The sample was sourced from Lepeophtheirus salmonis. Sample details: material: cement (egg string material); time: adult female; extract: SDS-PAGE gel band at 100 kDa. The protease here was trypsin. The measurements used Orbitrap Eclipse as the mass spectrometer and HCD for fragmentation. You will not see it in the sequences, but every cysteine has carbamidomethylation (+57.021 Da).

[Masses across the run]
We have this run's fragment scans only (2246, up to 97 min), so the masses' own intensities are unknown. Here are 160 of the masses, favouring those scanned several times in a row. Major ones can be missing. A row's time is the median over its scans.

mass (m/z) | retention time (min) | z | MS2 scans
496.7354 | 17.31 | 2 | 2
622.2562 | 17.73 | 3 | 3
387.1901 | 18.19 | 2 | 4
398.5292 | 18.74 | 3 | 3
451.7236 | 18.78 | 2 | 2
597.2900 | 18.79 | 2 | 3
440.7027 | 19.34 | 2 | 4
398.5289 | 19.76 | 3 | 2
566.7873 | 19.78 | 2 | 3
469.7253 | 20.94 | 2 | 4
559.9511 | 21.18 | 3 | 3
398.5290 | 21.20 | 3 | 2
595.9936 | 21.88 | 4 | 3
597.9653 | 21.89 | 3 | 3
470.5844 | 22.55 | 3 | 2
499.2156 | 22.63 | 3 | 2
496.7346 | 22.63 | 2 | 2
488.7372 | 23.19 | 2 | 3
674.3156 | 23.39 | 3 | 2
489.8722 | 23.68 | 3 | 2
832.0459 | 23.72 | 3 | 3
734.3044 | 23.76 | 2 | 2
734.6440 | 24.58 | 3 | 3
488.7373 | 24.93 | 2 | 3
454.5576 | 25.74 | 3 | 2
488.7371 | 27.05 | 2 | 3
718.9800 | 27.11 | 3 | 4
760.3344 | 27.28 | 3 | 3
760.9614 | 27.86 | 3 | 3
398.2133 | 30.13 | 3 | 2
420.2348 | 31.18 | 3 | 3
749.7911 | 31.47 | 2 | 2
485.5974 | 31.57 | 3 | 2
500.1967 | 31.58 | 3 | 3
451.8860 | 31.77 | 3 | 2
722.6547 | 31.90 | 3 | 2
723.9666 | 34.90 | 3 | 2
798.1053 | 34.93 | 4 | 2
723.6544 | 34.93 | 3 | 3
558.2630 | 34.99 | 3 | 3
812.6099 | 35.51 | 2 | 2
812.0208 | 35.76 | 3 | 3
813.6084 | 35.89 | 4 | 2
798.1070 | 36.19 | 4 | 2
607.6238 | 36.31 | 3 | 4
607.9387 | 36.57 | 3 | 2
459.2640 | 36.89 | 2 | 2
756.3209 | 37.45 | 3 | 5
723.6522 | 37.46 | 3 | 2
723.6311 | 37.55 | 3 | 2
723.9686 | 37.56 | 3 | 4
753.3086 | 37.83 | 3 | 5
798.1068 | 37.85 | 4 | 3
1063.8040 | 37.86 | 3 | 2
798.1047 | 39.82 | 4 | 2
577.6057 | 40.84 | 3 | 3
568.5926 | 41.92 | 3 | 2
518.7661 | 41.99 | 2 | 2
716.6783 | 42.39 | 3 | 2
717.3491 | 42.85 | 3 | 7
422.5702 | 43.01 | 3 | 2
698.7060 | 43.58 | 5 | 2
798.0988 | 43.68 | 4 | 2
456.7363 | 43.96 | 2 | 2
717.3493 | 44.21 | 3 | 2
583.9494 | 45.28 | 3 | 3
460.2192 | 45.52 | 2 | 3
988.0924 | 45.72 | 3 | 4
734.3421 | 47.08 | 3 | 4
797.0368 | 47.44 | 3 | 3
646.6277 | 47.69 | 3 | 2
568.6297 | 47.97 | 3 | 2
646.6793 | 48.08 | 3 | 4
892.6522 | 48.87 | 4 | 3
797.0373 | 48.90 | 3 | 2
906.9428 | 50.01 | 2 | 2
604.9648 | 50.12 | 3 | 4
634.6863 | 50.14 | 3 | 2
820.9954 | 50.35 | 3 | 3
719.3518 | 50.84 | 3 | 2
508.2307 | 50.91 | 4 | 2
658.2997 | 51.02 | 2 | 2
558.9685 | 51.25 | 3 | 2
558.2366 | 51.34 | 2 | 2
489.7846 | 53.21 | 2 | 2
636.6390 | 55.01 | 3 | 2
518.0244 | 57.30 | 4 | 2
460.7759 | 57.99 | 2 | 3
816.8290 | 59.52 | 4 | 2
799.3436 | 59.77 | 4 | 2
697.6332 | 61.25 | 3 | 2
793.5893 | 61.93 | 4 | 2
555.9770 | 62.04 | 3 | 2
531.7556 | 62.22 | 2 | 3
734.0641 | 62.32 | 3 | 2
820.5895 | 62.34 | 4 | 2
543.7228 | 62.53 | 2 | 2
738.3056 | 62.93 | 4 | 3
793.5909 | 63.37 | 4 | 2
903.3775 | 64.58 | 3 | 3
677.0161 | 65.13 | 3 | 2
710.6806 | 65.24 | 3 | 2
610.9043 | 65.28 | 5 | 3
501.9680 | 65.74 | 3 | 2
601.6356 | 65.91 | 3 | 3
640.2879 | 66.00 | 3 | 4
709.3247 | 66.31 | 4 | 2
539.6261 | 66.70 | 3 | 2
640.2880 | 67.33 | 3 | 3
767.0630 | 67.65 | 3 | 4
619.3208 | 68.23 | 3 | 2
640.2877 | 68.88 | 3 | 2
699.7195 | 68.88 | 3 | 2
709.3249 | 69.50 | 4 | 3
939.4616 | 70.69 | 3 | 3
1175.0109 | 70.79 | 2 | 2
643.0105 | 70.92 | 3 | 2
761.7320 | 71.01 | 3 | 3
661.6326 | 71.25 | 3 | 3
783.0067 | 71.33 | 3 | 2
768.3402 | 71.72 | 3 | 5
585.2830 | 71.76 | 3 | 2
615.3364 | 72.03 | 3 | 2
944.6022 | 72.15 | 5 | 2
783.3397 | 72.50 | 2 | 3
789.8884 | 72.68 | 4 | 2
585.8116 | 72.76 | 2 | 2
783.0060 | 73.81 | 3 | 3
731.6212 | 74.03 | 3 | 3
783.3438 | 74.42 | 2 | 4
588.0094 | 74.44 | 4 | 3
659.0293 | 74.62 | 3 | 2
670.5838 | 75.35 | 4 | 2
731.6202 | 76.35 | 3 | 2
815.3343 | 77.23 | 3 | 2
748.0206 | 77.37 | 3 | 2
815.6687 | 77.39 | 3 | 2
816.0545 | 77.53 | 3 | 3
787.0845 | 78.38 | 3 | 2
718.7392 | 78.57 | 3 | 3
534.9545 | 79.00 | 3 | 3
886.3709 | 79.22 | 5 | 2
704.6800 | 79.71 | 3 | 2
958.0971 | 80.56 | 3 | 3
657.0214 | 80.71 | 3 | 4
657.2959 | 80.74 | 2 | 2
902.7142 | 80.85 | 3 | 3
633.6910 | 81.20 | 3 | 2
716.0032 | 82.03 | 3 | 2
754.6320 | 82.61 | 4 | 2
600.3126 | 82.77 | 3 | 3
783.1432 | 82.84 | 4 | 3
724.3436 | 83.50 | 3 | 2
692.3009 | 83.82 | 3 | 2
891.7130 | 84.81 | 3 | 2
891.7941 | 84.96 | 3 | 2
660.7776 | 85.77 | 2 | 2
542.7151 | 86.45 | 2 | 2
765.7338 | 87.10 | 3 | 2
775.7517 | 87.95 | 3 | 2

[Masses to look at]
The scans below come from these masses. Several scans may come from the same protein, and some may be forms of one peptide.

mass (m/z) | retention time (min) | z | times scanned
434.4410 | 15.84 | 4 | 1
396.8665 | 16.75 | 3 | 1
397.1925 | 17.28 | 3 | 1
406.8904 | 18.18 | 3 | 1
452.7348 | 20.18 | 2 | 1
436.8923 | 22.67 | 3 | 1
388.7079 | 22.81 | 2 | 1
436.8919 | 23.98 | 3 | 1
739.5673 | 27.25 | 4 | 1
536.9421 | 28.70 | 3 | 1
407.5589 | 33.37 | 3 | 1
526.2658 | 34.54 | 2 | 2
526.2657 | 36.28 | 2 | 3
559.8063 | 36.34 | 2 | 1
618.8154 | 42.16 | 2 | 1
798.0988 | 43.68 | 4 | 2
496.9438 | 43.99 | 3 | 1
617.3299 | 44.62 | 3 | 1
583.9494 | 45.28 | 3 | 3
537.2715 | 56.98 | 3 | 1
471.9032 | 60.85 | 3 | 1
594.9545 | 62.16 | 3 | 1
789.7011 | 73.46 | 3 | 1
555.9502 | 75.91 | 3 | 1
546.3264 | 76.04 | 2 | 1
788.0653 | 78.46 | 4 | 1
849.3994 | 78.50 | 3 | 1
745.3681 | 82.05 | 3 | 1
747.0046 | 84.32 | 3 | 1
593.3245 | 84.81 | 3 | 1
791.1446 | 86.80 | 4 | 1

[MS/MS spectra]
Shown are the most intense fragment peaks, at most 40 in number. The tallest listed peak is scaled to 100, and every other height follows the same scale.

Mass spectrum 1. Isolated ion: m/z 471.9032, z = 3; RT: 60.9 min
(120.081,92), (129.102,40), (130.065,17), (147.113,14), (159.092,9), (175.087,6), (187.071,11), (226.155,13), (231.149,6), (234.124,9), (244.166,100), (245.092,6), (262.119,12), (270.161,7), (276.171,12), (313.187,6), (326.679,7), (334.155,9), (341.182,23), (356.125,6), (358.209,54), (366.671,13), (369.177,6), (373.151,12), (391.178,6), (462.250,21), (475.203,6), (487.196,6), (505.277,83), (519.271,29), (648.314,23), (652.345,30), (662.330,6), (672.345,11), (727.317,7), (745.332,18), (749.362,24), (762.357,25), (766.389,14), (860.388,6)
Assigned peaks: {"147.113": "y1", "244.166": "y2", "358.209": "y3", "505.277": "y4", "652.345": "y5", "326.679": "y5++", "766.389": "y6", "276.171": "b2", "462.250": "b3", "519.271": "b4", "648.314": "b5", "762.357": "b6", "129.102": "y1-H2O", "226.155": "y2-H2O", "341.182": "y3-NH3", "749.362": "y6-NH3", "745.332": "b6-NH3", "187.071": "internal GE", "234.124": "internal NF-CO", "262.119": "internal NF", "334.155": "internal FW", "373.151": "internal WGE", "391.178": "internal FWG", "487.196": "internal WGEN", "120.081": "immonium F", "159.092": "immonium W"}
Putative IDs:
#1 KFWGENFFNPK (99%)
From: EEF2 (LSAA_9268, A0A7R8H7C8)

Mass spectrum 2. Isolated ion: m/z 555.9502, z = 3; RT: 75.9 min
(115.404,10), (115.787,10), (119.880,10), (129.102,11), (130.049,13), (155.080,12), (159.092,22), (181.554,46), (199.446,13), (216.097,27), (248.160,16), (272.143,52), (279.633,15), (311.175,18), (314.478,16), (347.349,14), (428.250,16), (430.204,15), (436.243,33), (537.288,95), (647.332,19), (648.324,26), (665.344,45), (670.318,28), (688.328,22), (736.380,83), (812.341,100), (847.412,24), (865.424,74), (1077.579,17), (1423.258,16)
Assigned peaks: {"248.160": "y2", "436.243": "y4", "537.288": "y5", "665.344": "y6", "736.380": "y7", "865.424": "y8", "216.097": "b2", "428.250": "b4", "688.328": "b6", "129.102": "y1-H2O", "647.332": "y6-H2O", "648.324": "y6-NH3", "847.412": "y8-H2O", "311.175": "b3-H2O", "670.318": "b6-H2O"}
Putative IDs:
#1 NTLVEMLEAQTSTTK (99%)
From: Coatomer subunit beta (A0A0K2ULC9)

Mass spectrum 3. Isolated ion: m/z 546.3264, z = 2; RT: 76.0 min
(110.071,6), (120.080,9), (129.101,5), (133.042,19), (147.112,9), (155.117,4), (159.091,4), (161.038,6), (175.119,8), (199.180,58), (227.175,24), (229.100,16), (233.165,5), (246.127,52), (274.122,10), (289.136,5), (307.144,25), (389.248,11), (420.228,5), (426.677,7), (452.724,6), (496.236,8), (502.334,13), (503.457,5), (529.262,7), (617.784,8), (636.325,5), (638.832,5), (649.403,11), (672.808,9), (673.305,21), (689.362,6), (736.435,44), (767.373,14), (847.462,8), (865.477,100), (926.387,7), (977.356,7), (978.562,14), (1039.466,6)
Assigned peaks: {"175.119": "y1", "389.248": "y3", "502.334": "y4", "649.403": "y5", "736.435": "y6", "865.477": "y7", "978.562": "y8", "227.175": "b2", "847.462": "y7-H2O", "199.180": "a2", "120.080": "immonium F"}
Putative IDs:
#1 LLESFLTIR (99%)
From: Coatomer subunit beta (A0A0K2ULC9)

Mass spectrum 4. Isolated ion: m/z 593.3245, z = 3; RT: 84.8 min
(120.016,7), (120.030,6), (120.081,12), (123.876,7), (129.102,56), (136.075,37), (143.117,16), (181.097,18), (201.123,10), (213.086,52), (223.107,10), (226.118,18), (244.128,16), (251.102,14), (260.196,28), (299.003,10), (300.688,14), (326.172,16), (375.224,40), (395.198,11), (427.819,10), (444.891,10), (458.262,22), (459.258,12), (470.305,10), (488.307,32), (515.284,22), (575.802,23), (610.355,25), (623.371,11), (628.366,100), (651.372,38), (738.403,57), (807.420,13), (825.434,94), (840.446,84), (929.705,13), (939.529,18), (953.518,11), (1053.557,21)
Assigned peaks: {"260.196": "y2", "375.224": "y3", "488.307": "y4", "651.372": "y5", "738.403": "y6", "825.434": "y7", "1053.557": "y9", "575.802": "y10++", "515.284": "b5", "628.366": "b6", "840.446": "b8", "807.420": "y7-H2O", "610.355": "b6-H2O", "143.117": "a2", "201.123": "internal SL", "213.086": "internal PD", "223.107": "internal SY-CO", "244.128": "internal DK", "251.102": "internal SY", "326.172": "internal LPD", "458.262": "internal LKES", "136.075": "immonium Y"}
Putative IDs:
#1 GLKESLPDLSSYLDKL (99%)
From: EEF2 (LSAA_9268, A0A7R8H7C8)

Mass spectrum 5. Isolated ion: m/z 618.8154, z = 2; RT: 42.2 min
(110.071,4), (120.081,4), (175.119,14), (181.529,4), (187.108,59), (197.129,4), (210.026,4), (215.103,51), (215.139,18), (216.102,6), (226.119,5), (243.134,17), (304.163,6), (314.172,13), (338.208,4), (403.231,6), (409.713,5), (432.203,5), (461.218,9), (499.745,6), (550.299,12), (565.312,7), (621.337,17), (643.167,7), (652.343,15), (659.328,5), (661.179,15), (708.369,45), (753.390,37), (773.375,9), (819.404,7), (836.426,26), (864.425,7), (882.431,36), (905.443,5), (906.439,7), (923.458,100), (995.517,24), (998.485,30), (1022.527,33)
Assigned peaks: {"175.119": "y1", "304.163": "y2", "403.231": "y3", "550.299": "y4", "621.337": "y5", "708.369": "y6", "836.426": "y7", "923.458": "y8", "1022.527": "y9", "215.103": "b2", "314.172": "b3", "819.404": "y7-NH3", "409.713": "y7-H2O++", "905.443": "y8-H2O", "906.439": "y8-NH3", "187.108": "a2", "120.081": "immonium F"}
Putative IDs:
#1 DVVSQSAFVER (99%)
From: Heat shock protein 83 (HSP90_1, A0A0K2UCP3)

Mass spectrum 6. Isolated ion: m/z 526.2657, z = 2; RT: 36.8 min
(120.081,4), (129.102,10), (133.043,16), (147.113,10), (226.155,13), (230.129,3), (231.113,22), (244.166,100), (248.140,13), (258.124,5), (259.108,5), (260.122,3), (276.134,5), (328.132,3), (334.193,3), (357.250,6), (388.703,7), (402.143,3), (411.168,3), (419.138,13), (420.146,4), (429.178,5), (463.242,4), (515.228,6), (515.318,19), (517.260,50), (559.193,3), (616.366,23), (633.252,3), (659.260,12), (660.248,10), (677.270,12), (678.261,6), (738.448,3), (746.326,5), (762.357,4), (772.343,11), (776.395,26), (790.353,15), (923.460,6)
Assigned peaks: {"147.113": "y1", "244.166": "y2", "357.250": "y3", "515.318": "y5", "616.366": "y6", "776.395": "y7", "388.703": "y7++", "923.460": "y8", "276.134": "b2", "129.102": "y1-H2O", "226.155": "y2-H2O", "258.124": "b2-H2O", "259.108": "b2-NH3", "419.138": "b3-NH3", "677.270": "b6-H2O", "678.261": "b6-NH3", "790.353": "b7-H2O", "248.140": "a2", "517.260": "prec-H2O++", "260.122": "internal TGT", "120.081": "immonium F", "133.043": "immonium C(cam)"}
Putative IDs:
#1 QFCTGTIPK (99%)
From: Female cement gland secreted 1 (LSAA_1793, A0A649ZUQ4)

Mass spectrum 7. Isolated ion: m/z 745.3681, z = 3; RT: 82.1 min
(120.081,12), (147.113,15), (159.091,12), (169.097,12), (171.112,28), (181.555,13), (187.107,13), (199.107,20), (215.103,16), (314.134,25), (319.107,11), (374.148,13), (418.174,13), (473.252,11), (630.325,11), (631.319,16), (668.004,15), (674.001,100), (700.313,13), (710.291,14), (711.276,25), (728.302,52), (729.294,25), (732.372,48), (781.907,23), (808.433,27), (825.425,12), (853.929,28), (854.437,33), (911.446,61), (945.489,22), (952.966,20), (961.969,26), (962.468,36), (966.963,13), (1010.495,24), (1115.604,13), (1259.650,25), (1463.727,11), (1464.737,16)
Assigned peaks: {"147.113": "y1", "808.433": "y7", "945.489": "y8", "473.252": "y8++", "1115.604": "y10", "1259.650": "y12", "630.325": "y12++", "1463.727": "y14", "732.372": "y14++", "781.907": "y15++", "825.425": "y16++", "853.929": "y17++", "911.446": "y18++", "961.969": "y19++", "1010.495": "y20++", "674.001": "y20+++", "215.103": "b2", "952.966": "y19-H2O++", "187.107": "a2", "171.112": "internal GL", "199.107": "internal PT", "314.134": "internal DPT", "120.081": "immonium F", "159.091": "immonium W", "854.437": "y17++ M+1", "962.468": "y19++ M+1", "1464.737": "y14 M+1"}
Putative IDs:
#1 VDPTDGSVGFGSGLHGWAFSLK (99%)
From: EEF2 (LSAA_9268, A0A7R8H7C8)

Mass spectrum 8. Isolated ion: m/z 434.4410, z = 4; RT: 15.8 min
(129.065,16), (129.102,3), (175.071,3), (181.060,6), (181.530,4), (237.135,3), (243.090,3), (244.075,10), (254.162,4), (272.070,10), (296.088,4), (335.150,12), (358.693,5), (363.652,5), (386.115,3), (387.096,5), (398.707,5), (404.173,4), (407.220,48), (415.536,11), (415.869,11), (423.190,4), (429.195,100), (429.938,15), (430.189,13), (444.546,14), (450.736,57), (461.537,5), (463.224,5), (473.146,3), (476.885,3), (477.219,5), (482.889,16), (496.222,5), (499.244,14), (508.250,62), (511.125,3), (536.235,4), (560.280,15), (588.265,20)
Assigned peaks: no assignments
Putative IDs: unidentified

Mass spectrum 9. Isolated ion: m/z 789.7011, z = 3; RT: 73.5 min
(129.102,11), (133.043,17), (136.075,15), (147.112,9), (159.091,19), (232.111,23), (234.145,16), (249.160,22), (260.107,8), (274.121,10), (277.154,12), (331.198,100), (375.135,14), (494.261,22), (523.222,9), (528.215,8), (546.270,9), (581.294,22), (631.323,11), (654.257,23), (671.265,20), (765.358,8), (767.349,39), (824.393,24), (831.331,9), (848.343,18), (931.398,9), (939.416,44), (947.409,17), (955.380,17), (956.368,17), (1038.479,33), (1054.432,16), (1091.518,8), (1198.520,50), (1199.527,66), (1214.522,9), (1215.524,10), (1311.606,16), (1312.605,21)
Assigned peaks: {"147.112": "y1", "523.222": "y4", "654.257": "y5", "767.349": "y6", "1091.518": "y9", "546.270": "y9++", "129.102": "y1-H2O", "133.043": "immonium C(cam)", "159.091": "immonium W"}
Putative IDs:
#1 KIWCFGPDTNGPNILMDCTK (90%)
From: EEF2 (LSAA_9268, A0A7R8H7C8)

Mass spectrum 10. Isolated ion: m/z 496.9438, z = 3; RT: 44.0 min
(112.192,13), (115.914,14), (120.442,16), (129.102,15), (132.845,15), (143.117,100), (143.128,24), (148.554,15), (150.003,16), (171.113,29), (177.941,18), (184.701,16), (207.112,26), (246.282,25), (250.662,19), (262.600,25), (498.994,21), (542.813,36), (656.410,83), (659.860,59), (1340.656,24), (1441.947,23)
Assigned peaks: {"656.410": "y6", "542.813": "y10++", "659.860": "y12++", "171.113": "b2", "143.117": "a2"}
Putative IDs:
#1 GISFDANKPGTLIR (60%)
From: XPA (LSAA_7698, A0A7R8CP75), if the peptide is right

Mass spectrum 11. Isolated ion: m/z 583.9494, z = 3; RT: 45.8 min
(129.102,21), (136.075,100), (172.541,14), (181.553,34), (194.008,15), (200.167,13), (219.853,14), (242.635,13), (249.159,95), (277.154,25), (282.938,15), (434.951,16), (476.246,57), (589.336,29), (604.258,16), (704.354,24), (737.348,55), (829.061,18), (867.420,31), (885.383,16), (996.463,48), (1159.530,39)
Assigned peaks: {"476.246": "y4", "589.336": "y5", "704.354": "y6", "867.420": "y7", "996.463": "y8", "1159.530": "y9", "737.348": "y12++", "277.154": "b2", "249.159": "a2", "136.075": "immonium Y"}
Putative IDs:
#1 YLADKYEYDITEAR (99%)
From: EEF2 (LSAA_9268, A0A7R8H7C8)

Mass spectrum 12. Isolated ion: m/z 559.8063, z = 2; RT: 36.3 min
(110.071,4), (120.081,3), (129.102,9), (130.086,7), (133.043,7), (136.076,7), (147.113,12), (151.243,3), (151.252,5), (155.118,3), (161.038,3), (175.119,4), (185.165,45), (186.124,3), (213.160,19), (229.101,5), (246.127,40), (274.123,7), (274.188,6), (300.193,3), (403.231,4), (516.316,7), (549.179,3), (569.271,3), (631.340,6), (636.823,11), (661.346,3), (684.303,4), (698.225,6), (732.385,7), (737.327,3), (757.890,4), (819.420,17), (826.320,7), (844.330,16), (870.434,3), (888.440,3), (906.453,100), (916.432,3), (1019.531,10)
Assigned peaks: {"175.119": "y1", "274.188": "y2", "403.231": "y3", "516.316": "y4", "631.340": "y5", "732.385": "y6", "819.420": "y7", "906.453": "y8", "1019.531": "y9", "213.160": "b2", "300.193": "b3", "888.440": "y8-H2O", "185.165": "a2"}
Putative IDs:
#1 VLSSTDLEVR (99%)
From: Coatomer subunit beta (A0A0K2ULC9)

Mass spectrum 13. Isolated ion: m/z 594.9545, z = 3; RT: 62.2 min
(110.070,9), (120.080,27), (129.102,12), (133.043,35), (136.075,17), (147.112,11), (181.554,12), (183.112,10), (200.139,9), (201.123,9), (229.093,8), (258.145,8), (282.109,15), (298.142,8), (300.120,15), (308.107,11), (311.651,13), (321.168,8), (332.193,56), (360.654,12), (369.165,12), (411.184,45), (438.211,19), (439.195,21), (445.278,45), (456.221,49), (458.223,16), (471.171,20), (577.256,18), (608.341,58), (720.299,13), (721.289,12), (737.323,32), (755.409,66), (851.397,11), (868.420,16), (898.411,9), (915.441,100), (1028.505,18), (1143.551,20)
Assigned peaks: {"147.112": "y1", "332.193": "y3", "445.278": "y4", "608.341": "y5", "755.409": "y6", "915.441": "y7", "458.223": "y7++", "1143.551": "y9", "456.221": "b4", "868.420": "b8", "129.102": "y1-H2O", "258.145": "y2-NH3", "898.411": "y7-NH3", "438.211": "b4-H2O", "439.195": "b4-NH3", "737.323": "b7-H2O", "851.397": "b8-NH3", "200.139": "a2", "229.093": "internal NN", "282.109": "internal PSD-H2O", "300.120": "internal PSD", "308.107": "internal CF", "471.171": "internal CFY", "720.299": "internal PSDICF", "120.080": "immonium F", "133.043": "immonium C(cam)", "136.075": "immonium Y"}
Putative IDs:
#1 QVNNPSDICFYIGQK (99%)
From: Female cement gland secreted 1 (LSAA_1793, A0A649ZUQ4)

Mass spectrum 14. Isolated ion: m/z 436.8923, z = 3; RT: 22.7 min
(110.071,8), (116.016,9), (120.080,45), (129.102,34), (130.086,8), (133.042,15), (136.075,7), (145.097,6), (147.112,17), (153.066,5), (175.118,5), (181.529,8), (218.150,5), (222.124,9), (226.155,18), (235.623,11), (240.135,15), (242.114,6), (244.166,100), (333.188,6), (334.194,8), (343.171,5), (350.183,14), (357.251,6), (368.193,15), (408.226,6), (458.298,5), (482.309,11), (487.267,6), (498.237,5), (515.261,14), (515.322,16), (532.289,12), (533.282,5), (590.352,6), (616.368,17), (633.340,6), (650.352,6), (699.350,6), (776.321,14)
Compared with scan 6, this peptide measures about 257.14 Da heavier. Recurring here: scan 6's y1, y2, y3, y5 and y6. Shifted by that mass: scan 6's b2 to 533.282 (b4 here).
Assigned peaks: {"147.112": "y1", "244.166": "y2", "357.251": "y3", "458.298": "y4", "515.322": "y5", "616.368": "y6", "533.282": "b4", "129.102": "y1-H2O", "130.086": "y1-NH3", "226.155": "y2-H2O", "240.135": "b2-H2O", "368.193": "b3-H2O", "515.261": "b4-H2O", "120.080": "immonium F", "133.042": "immonium C(cam)"}
Putative IDs:
#1 EKQFCTGTIPK (99%)
From: Female cement gland secreted 1 (LSAA_1793, A0A649ZUQ4)

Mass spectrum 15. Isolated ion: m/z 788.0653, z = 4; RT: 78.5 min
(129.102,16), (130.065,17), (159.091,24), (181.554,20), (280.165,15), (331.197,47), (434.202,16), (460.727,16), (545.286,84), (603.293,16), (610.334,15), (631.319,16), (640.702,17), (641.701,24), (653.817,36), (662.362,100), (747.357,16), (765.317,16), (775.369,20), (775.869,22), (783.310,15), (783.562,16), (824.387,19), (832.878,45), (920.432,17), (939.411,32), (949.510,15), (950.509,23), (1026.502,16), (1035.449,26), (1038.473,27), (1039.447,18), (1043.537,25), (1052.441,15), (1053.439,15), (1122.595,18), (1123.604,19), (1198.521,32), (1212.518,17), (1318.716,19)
Assigned peaks: no assignments
Putative IDs: no confident match

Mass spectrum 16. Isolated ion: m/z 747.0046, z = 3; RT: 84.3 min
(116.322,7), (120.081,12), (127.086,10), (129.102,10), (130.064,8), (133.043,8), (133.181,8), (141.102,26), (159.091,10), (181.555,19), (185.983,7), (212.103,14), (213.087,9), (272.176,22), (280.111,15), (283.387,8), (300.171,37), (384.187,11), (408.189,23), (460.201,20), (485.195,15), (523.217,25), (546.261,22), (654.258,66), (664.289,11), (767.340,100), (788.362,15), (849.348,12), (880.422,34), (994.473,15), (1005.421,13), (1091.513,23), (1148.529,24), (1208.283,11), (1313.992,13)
Against scan 9, the neutral mass is about 128.09 Da lighter. Shared peaks include scan 9's y4, y5, y6, y9 and y9++.
Assigned peaks: {"408.189": "y3", "523.217": "y4", "654.258": "y5", "767.340": "y6", "880.422": "y7", "994.473": "y8", "1091.513": "y9", "546.261": "y9++", "1148.529": "y10", "788.362": "y14++", "300.171": "b2", "460.201": "b3", "664.289": "b5", "129.102": "y1-H2O", "272.176": "a2", "212.103": "internal PN", "213.087": "internal PD", "485.195": "internal PDTNG", "120.081": "immonium F", "133.043": "immonium C(cam)", "159.091": "immonium W"}
Putative IDs:
#1 IWCFGPDTNGPNILMDCTK (99%)
From: EEF2 (LSAA_9268, A0A7R8H7C8)

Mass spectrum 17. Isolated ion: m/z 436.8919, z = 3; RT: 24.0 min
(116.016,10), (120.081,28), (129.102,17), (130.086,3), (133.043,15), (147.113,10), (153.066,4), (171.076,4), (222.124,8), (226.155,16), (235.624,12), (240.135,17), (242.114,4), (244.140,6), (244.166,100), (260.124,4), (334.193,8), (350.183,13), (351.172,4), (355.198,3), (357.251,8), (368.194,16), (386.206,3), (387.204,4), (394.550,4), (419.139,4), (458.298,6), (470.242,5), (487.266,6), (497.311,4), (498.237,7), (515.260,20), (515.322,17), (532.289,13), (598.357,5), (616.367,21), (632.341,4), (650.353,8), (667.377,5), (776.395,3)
The same precursor as scan 14. Recurring here: that scan's y1, y2, y3, y4, y5 and y6.
Assigned peaks: {"147.113": "y1", "244.166": "y2", "357.251": "y3", "458.298": "y4", "515.322": "y5", "616.367": "y6", "776.395": "y7", "386.206": "b3", "129.102": "y1-H2O", "130.086": "y1-NH3", "226.155": "y2-H2O", "497.311": "y5-H2O", "598.357": "y6-H2O", "240.135": "b2-H2O", "368.194": "b3-H2O", "515.260": "b4-H2O", "242.114": "internal TGT-H2O", "260.124": "internal TGT", "120.081": "immonium F", "133.043": "immonium C(cam)"}
Putative IDs:
#1 EKQFCTGTIPK (99%)
From: Female cement gland secreted 1 (LSAA_1793, A0A649ZUQ4)

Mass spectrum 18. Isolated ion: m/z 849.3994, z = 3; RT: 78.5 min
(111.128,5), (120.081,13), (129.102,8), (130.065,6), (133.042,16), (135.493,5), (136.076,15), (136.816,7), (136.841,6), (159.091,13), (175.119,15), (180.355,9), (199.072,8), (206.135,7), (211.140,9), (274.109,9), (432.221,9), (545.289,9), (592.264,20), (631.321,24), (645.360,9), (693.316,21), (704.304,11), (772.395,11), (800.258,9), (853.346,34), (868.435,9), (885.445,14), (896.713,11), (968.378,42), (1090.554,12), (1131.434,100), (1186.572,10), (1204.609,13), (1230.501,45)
Assigned peaks: {"175.119": "y1", "592.264": "y6", "693.316": "y7", "853.346": "y8", "968.378": "y9", "1131.434": "y10", "1230.501": "y11", "772.395": "b8", "868.435": "b9-NH3", "1186.572": "b12-NH3", "432.221": "internal IFGN", "120.081": "immonium F", "133.042": "immonium C(cam)", "136.076": "immonium Y"}
Putative IDs:
#1 VASTENGIIFGNIVYDCTGASSDR (90%)
From: Coatomer subunit beta (A0A0K2ULC9)

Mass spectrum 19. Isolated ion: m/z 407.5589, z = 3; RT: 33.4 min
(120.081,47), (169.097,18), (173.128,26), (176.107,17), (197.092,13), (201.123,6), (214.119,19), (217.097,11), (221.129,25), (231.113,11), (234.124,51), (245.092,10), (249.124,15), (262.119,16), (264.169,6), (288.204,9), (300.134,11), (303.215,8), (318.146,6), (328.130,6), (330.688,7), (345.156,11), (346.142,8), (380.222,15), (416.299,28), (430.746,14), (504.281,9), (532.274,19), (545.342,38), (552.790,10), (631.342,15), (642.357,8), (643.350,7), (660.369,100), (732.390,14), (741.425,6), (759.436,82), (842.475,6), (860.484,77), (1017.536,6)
Assigned peaks: {"303.215": "y2", "416.299": "y3", "545.342": "y4", "660.369": "y5", "330.688": "y5++", "759.436": "y6", "380.222": "y6++", "860.484": "y7", "430.746": "y7++", "504.281": "y8++", "214.119": "b2", "264.169": "y4-H2O++", "642.357": "y5-H2O", "741.425": "y6-H2O", "842.475": "y7-H2O", "552.790": "y9-NH3++", "197.092": "b2-NH3", "173.128": "internal TV-CO", "201.123": "internal TV", "221.129": "internal FT-CO", "231.113": "internal FT-H2O", "234.124": "internal NF-CO", "249.124": "internal FT", "262.119": "internal NF", "120.081": "immonium F"}
Putative IDs:
#1 VNFTVDEIRK (99%)
From: EEF2 (LSAA_9268, A0A7R8H7C8)

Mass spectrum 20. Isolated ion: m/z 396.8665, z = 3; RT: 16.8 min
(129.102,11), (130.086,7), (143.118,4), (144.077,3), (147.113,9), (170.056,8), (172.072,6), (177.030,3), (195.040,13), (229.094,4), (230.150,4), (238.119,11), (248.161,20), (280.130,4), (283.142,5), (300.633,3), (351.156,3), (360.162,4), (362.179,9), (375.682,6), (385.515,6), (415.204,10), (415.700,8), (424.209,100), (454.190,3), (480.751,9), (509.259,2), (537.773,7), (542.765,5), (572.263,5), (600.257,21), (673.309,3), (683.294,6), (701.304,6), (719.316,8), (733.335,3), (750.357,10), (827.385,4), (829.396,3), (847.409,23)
Assigned peaks: {"147.113": "y1", "248.161": "y2", "750.357": "y6", "375.682": "y6++", "847.409": "y7", "424.209": "y7++", "480.751": "y8++", "509.259": "y9++", "537.773": "y10++", "172.072": "b2", "229.094": "b3", "129.102": "y1-H2O", "130.086": "y1-NH3", "230.150": "y2-H2O", "733.335": "y6-NH3", "829.396": "y7-H2O", "415.204": "y7-H2O++", "415.700": "y7-NH3++", "144.077": "a2", "600.257": "internal PCRGE", "701.304": "internal PCRGET"}
Putative IDs:
#1 NGGLPCRGETK (90%)
From: Female cement gland secreted 1 (LSAA_1793, A0A649ZUQ4)

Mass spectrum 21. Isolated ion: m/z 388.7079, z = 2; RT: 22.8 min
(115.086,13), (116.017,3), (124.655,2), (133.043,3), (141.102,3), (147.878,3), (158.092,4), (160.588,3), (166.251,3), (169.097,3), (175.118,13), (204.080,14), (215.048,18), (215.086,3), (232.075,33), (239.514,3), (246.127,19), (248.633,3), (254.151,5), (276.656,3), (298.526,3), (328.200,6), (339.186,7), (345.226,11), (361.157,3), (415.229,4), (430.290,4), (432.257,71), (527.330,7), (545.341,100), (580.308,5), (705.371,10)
Assigned peaks: {"175.118": "y1", "545.341": "y5", "232.075": "b2", "158.092": "y1-NH3", "527.330": "y5-H2O", "133.043": "a1", "204.080": "a2"}
Putative IDs:
#1 CAVLGTR (30%)
#2 CALVGTR (5%)
From: hypothetical protein (LSAA_11151, A0A7R8D2Y0), if the peptide is right

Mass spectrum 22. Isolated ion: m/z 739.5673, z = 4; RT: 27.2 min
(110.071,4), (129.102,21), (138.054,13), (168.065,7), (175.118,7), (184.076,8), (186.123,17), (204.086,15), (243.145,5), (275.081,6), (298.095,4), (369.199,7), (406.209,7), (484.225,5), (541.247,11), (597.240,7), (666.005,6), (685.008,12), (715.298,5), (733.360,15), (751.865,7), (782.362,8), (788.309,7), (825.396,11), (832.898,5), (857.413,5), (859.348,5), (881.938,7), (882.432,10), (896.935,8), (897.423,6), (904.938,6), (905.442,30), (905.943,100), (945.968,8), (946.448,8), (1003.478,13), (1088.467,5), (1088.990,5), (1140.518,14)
Assigned peaks: no assignments
Putative IDs: not identified

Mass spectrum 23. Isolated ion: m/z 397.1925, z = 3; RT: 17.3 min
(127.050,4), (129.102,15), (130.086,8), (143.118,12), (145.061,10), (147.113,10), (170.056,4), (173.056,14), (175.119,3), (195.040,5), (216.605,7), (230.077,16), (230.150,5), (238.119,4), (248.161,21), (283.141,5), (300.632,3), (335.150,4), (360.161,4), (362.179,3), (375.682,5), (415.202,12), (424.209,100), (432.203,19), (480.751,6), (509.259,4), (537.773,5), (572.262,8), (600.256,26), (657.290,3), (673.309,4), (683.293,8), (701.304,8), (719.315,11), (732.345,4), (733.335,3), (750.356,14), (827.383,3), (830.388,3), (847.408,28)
Compared with scan 20, this peptide measures about 0.98 Da heavier. Recurring here: that scan's y2, y6, y6++, y7, y7++, y8++, y9++ and y10++. Shifted by that mass: scan 20's b2 to 173.056, b3 to 230.077.
Assigned peaks: {"147.113": "y1", "248.161": "y2", "750.356": "y6", "375.682": "y6++", "847.408": "y7", "424.209": "y7++", "480.751": "y8++", "509.259": "y9++", "537.773": "y10++", "173.056": "b2", "230.077": "b3", "129.102": "y1-H2O", "130.086": "y1-NH3", "230.150": "y2-H2O", "732.345": "y6-H2O", "733.335": "y6-NH3", "830.388": "y7-NH3", "415.202": "y7-H2O++", "145.061": "a2", "600.256": "internal PCRGE", "701.304": "internal PCRGET"}
Putative IDs:
#1 N[Deamidated]GGLPCRGETK (99%)
From: Female cement gland secreted 1 (LSAA_1793, A0A649ZUQ4)

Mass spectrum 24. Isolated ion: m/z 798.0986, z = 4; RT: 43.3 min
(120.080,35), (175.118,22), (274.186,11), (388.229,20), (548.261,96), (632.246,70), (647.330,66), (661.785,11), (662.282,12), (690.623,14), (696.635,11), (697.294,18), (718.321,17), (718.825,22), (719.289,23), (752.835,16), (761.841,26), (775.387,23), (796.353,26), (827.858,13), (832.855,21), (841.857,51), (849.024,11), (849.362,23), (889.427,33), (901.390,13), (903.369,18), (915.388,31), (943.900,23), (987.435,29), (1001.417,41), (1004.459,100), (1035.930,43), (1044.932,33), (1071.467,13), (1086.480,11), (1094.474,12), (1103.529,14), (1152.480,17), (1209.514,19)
Assigned peaks: no assignments
Putative IDs: no confident match

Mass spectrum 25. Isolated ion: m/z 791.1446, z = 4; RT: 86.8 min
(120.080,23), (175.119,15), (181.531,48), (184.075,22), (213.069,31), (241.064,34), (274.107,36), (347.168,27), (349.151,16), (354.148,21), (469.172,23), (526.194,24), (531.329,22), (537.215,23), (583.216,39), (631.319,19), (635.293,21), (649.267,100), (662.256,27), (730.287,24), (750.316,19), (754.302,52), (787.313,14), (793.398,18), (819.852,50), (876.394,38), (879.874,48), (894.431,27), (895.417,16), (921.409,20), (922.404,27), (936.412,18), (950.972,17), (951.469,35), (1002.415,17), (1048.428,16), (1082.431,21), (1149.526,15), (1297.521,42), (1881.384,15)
Assigned peaks: {"175.119": "y1", "531.329": "y5", "793.398": "y15++", "894.431": "y17++", "950.972": "y18++", "921.409": "b8", "631.319": "b11++", "1149.526": "b21-H2O++", "120.080": "immonium F", "951.469": "y18++ M+1"}
Putative IDs:
#1 EKGECGFLINLIDSPGHVDFSSEVTAALR (60%)
From: EEF2 (LSAA_9268, A0A7R8H7C8), if the peptide is right

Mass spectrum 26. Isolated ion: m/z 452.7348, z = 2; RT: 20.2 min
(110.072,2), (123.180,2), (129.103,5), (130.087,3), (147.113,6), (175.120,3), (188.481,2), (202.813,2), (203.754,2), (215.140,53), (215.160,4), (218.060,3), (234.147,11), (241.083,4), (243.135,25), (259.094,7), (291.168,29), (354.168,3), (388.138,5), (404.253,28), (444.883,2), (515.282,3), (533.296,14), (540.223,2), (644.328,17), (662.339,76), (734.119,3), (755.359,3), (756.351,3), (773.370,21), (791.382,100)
Assigned peaks: {"147.113": "y1", "404.253": "y3", "533.296": "y4", "662.339": "y5", "791.382": "y6", "243.135": "b2", "129.103": "y1-H2O", "130.087": "y1-NH3", "515.282": "y4-H2O", "644.328": "y5-H2O", "773.370": "y6-H2O", "354.168": "b3-H2O", "215.140": "a2", "241.083": "internal EE-H2O", "259.094": "internal EE", "388.138": "internal EEE"}
Putative IDs:
#1 IEEEEKK (99%)
From: Uncharacterized protein (A0A0K2TRI0)

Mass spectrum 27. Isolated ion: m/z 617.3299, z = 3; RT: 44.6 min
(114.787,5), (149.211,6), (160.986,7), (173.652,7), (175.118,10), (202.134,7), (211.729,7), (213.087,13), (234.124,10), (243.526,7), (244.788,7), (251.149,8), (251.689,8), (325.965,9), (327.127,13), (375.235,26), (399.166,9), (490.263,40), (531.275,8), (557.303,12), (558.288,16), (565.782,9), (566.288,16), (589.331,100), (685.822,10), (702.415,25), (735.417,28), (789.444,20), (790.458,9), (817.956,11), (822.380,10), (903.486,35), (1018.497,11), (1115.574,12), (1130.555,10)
Assigned peaks: {"175.118": "y1", "375.235": "y3", "490.263": "y4", "589.331": "y5", "702.415": "y6", "789.444": "y7", "903.486": "y8", "1115.574": "y10", "558.288": "y10++", "735.417": "b6", "531.275": "b9++", "1130.555": "b10-H2O", "565.782": "b10-H2O++", "213.087": "internal PD", "251.149": "internal HL", "327.127": "internal NPD"}
Putative IDs:
#1 KHLEINPDNSIVDSLR (99%)
From: Heat shock protein 83 (HSP90_1, A0A0K2UCP3)

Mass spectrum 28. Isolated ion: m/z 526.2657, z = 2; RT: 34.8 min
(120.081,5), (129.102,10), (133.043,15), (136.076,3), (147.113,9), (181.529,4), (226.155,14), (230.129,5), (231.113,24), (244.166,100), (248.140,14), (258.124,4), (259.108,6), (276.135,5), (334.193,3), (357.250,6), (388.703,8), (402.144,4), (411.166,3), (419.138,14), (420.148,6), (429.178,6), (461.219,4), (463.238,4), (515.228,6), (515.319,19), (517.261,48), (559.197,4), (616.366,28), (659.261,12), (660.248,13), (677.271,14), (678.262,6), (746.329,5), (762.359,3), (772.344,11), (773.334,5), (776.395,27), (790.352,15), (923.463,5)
Same precursor as scan 6, but 2 min earlier. Recurring here: scan 6's y1, y2, y3, y5, y6, y7, y7++ and y8.
Assigned peaks: {"147.113": "y1", "244.166": "y2", "357.250": "y3", "515.319": "y5", "616.366": "y6", "776.395": "y7", "388.703": "y7++", "923.463": "y8", "276.135": "b2", "129.102": "y1-H2O", "226.155": "y2-H2O", "258.124": "b2-H2O", "259.108": "b2-NH3", "419.138": "b3-NH3", "677.271": "b6-H2O", "678.262": "b6-NH3", "790.352": "b7-H2O", "248.140": "a2", "517.261": "prec-H2O++", "120.081": "immonium F", "133.043": "immonium C(cam)"}
Putative IDs:
#1 QFCTGTIPK (99%)
From: Female cement gland secreted 1 (LSAA_1793, A0A649ZUQ4)

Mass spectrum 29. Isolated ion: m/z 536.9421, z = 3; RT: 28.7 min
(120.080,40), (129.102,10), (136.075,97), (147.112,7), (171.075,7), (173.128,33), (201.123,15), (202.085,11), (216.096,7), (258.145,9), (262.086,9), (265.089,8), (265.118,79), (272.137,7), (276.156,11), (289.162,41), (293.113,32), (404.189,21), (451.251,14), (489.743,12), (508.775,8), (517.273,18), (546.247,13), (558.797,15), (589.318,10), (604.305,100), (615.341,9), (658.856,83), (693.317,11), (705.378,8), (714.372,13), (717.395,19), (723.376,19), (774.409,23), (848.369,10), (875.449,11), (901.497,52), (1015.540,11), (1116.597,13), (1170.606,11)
Assigned peaks: {"147.112": "y1", "276.156": "y2", "589.318": "y5", "901.497": "y8", "451.251": "y8++", "1015.540": "y9", "1116.597": "y10", "558.797": "y10++", "615.341": "y11++", "658.856": "y12++", "723.376": "y13++", "293.113": "b2", "129.102": "y1-H2O", "258.145": "y2-H2O", "714.372": "y13-H2O++", "265.118": "a2", "173.128": "internal SL-CO", "201.123": "internal SL", "216.096": "internal TN", "136.075": "immonium Y"}
Putative IDs:
#1 YESLTNPSKLEAEK (99%)
From: Heat shock protein 83 (HSP90_1, A0A0K2UCP3)

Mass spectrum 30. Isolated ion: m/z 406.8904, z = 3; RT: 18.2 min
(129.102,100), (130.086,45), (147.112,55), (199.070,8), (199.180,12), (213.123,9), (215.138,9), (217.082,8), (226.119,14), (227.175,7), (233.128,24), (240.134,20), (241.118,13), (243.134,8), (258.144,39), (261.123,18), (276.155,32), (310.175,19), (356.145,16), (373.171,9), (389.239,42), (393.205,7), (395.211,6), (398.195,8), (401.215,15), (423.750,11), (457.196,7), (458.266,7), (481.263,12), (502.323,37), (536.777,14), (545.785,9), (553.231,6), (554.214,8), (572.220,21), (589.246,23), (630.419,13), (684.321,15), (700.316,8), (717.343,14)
Assigned peaks: {"147.112": "y1", "276.155": "y2", "389.239": "y3", "502.323": "y4", "630.419": "y5", "423.750": "y7++", "481.263": "y8++", "545.785": "y9++", "258.144": "b2", "373.171": "b3", "589.246": "b5", "717.343": "b6", "536.777": "b9++", "129.102": "y1-H2O", "130.086": "y1-NH3", "240.134": "b2-H2O", "241.118": "b2-NH3", "356.145": "b3-NH3", "457.196": "b4-NH3", "572.220": "b5-NH3", "700.316": "b6-NH3", "401.215": "prec-NH3+++", "199.070": "internal DT-H2O", "199.180": "internal LL-CO", "215.138": "internal LE-CO", "217.082": "internal DT", "227.175": "internal LL", "243.134": "internal LE"}
Putative IDs:
#1 KEDTDKLLEK (99%)
From: EEF2 (LSAA_9268, A0A7R8H7C8)

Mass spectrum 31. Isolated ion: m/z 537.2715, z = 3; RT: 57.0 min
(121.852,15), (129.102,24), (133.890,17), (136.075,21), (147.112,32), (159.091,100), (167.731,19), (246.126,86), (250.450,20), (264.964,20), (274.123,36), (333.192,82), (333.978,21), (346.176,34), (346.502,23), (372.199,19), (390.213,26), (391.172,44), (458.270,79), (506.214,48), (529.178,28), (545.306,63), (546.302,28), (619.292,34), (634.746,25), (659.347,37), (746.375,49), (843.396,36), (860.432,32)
Assigned peaks: {"458.270": "y4", "545.306": "y5", "659.347": "y6", "746.375": "y7", "860.432": "y8", "274.123": "b2", "843.396": "y8-NH3", "506.214": "b4-H2O", "619.292": "b5-H2O", "246.126": "a2", "136.075": "immonium Y"}
Putative IDs:
#1 CIYSLLNSNSPSVR (90%)
From: Coatomer subunit beta (A0A0K2ULC9)

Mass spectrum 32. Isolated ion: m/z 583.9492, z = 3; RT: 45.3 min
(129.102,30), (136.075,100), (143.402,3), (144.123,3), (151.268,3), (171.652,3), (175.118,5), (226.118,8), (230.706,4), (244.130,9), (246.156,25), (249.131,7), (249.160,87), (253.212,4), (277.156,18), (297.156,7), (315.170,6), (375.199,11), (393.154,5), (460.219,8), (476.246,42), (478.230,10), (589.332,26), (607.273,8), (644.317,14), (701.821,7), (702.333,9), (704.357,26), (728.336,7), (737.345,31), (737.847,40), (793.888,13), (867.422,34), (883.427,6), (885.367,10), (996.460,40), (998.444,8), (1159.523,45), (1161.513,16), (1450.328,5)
Same precursor as scan 11. The peaks in common include scan 11's b2, y4, y5, y6, y7, y8, y9 and y12++.
Assigned peaks: {"175.118": "y1", "246.156": "y2", "375.199": "y3", "476.246": "y4", "589.332": "y5", "704.357": "y6", "867.422": "y7", "996.460": "y8", "1159.523": "y9", "644.317": "y10++", "701.821": "y11++", "737.345": "y12++", "793.888": "y13++", "277.156": "b2", "883.427": "b7", "1161.513": "b9", "728.336": "y12-H2O++", "249.160": "a2", "244.130": "internal DK", "478.230": "internal ADKY", "136.075": "immonium Y", "737.847": "y12++ M+1"}
Putative IDs:
#1 YLADKYEYDITEAR (99%)
From: EEF2 (LSAA_9268, A0A7R8H7C8)

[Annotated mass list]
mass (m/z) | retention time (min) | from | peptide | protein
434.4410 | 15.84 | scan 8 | unknown | -
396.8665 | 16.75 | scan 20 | NGGLPCRGETK | Female cement gland secreted 1 (A0A649ZUQ4)
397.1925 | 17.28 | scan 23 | N[Deamidated]GGLPCRGETK | Female cement gland secreted 1 (A0A649ZUQ4)
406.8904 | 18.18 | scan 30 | KEDTDKLLEK | EEF2 (A0A7R8H7C8)
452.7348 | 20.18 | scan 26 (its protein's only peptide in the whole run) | IEEEEKK | Uncharacterized protein (A0A0K2TRI0) (rests on one peptide)
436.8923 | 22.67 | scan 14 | EKQFCTGTIPK | Female cement gland secreted 1 (A0A649ZUQ4)
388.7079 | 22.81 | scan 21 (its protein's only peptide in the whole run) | CAVLGTR (only a guess) | hypothetical protein (A0A7R8D2Y0), if the peptide is right (rests on one peptide)
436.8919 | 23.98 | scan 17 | EKQFCTGTIPK | Female cement gland secreted 1 (A0A649ZUQ4)
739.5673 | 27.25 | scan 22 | unknown | -
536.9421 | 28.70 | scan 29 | YESLTNPSKLEAEK | Heat shock protein 83 (A0A0K2UCP3)
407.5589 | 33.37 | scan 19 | VNFTVDEIRK | EEF2 (A0A7R8H7C8)
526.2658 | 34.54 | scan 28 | QFCTGTIPK | Female cement gland secreted 1 (A0A649ZUQ4)
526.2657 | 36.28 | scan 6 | QFCTGTIPK | Female cement gland secreted 1 (A0A649ZUQ4)
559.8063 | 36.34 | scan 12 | VLSSTDLEVR | Coatomer subunit beta (A0A0K2ULC9)
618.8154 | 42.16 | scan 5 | DVVSQSAFVER | Heat shock protein 83 (A0A0K2UCP3)
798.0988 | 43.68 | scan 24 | unknown | -
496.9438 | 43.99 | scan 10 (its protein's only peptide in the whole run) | GISFDANKPGTLIR (uncertain) | XPA (A0A7R8CP75), if the peptide is right (rests on one peptide)
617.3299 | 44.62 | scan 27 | KHLEINPDNSIVDSLR | Heat shock protein 83 (A0A0K2UCP3)
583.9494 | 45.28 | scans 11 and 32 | YLADKYEYDITEAR | EEF2 (A0A7R8H7C8)
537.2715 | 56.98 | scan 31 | CIYSLLNSNSPSVR | Coatomer subunit beta (A0A0K2ULC9)
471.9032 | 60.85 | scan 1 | KFWGENFFNPK | EEF2 (A0A7R8H7C8)
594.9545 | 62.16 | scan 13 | QVNNPSDICFYIGQK | Female cement gland secreted 1 (A0A649ZUQ4)
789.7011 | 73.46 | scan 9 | KIWCFGPDTNGPNILMDCTK | EEF2 (A0A7R8H7C8)
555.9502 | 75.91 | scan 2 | NTLVEMLEAQTSTTK | Coatomer subunit beta (A0A0K2ULC9)
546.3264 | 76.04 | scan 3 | LLESFLTIR | Coatomer subunit beta (A0A0K2ULC9)
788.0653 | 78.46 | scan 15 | unknown | -
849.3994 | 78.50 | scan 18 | VASTENGIIFGNIVYDCTGASSDR | Coatomer subunit beta (A0A0K2ULC9)
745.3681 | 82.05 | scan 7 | VDPTDGSVGFGSGLHGWAFSLK | EEF2 (A0A7R8H7C8)
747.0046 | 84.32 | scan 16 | IWCFGPDTNGPNILMDCTK | EEF2 (A0A7R8H7C8)
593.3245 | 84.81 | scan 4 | GLKESLPDLSSYLDKL | EEF2 (A0A7R8H7C8)
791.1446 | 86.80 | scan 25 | EKGECGFLINLIDSPGHVDFSSEVTAALR (uncertain) | EEF2 (A0A7R8H7C8), if the peptide is right

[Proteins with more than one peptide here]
- Scans 1, 4, 7, 9, 11, 16, 19, 30 and 32: 8 peptides of EEF2 (LSAA_9268, A0A7R8H7C8). These scans cover residues 113-122, 293-314, 334-344, 380-389, 707-740 and 916-931 of its 931 residues. Scan 25 may belong here too.
- Scans 2, 3, 12, 18 and 31: 5 peptides of Coatomer subunit beta (A0A0K2ULC9). These scans cover residues 248-261, 328-337, 458-466, 662-676 and 813-836 of its 980 residues.
- Scans 5, 27 and 29: 3 peptides of Heat shock protein 83 (HSP90_1, A0A0K2UCP3). These scans cover residues 51-64, 482-492 and 614-629 of its 714 residues.
- Scans 6, 13, 14, 17, 20, 23 and 28: 4 peptides of Female cement gland secreted 1 (LSAA_1793, A0A649ZUQ4). These scans cover residues 860-896 of its 896 residues.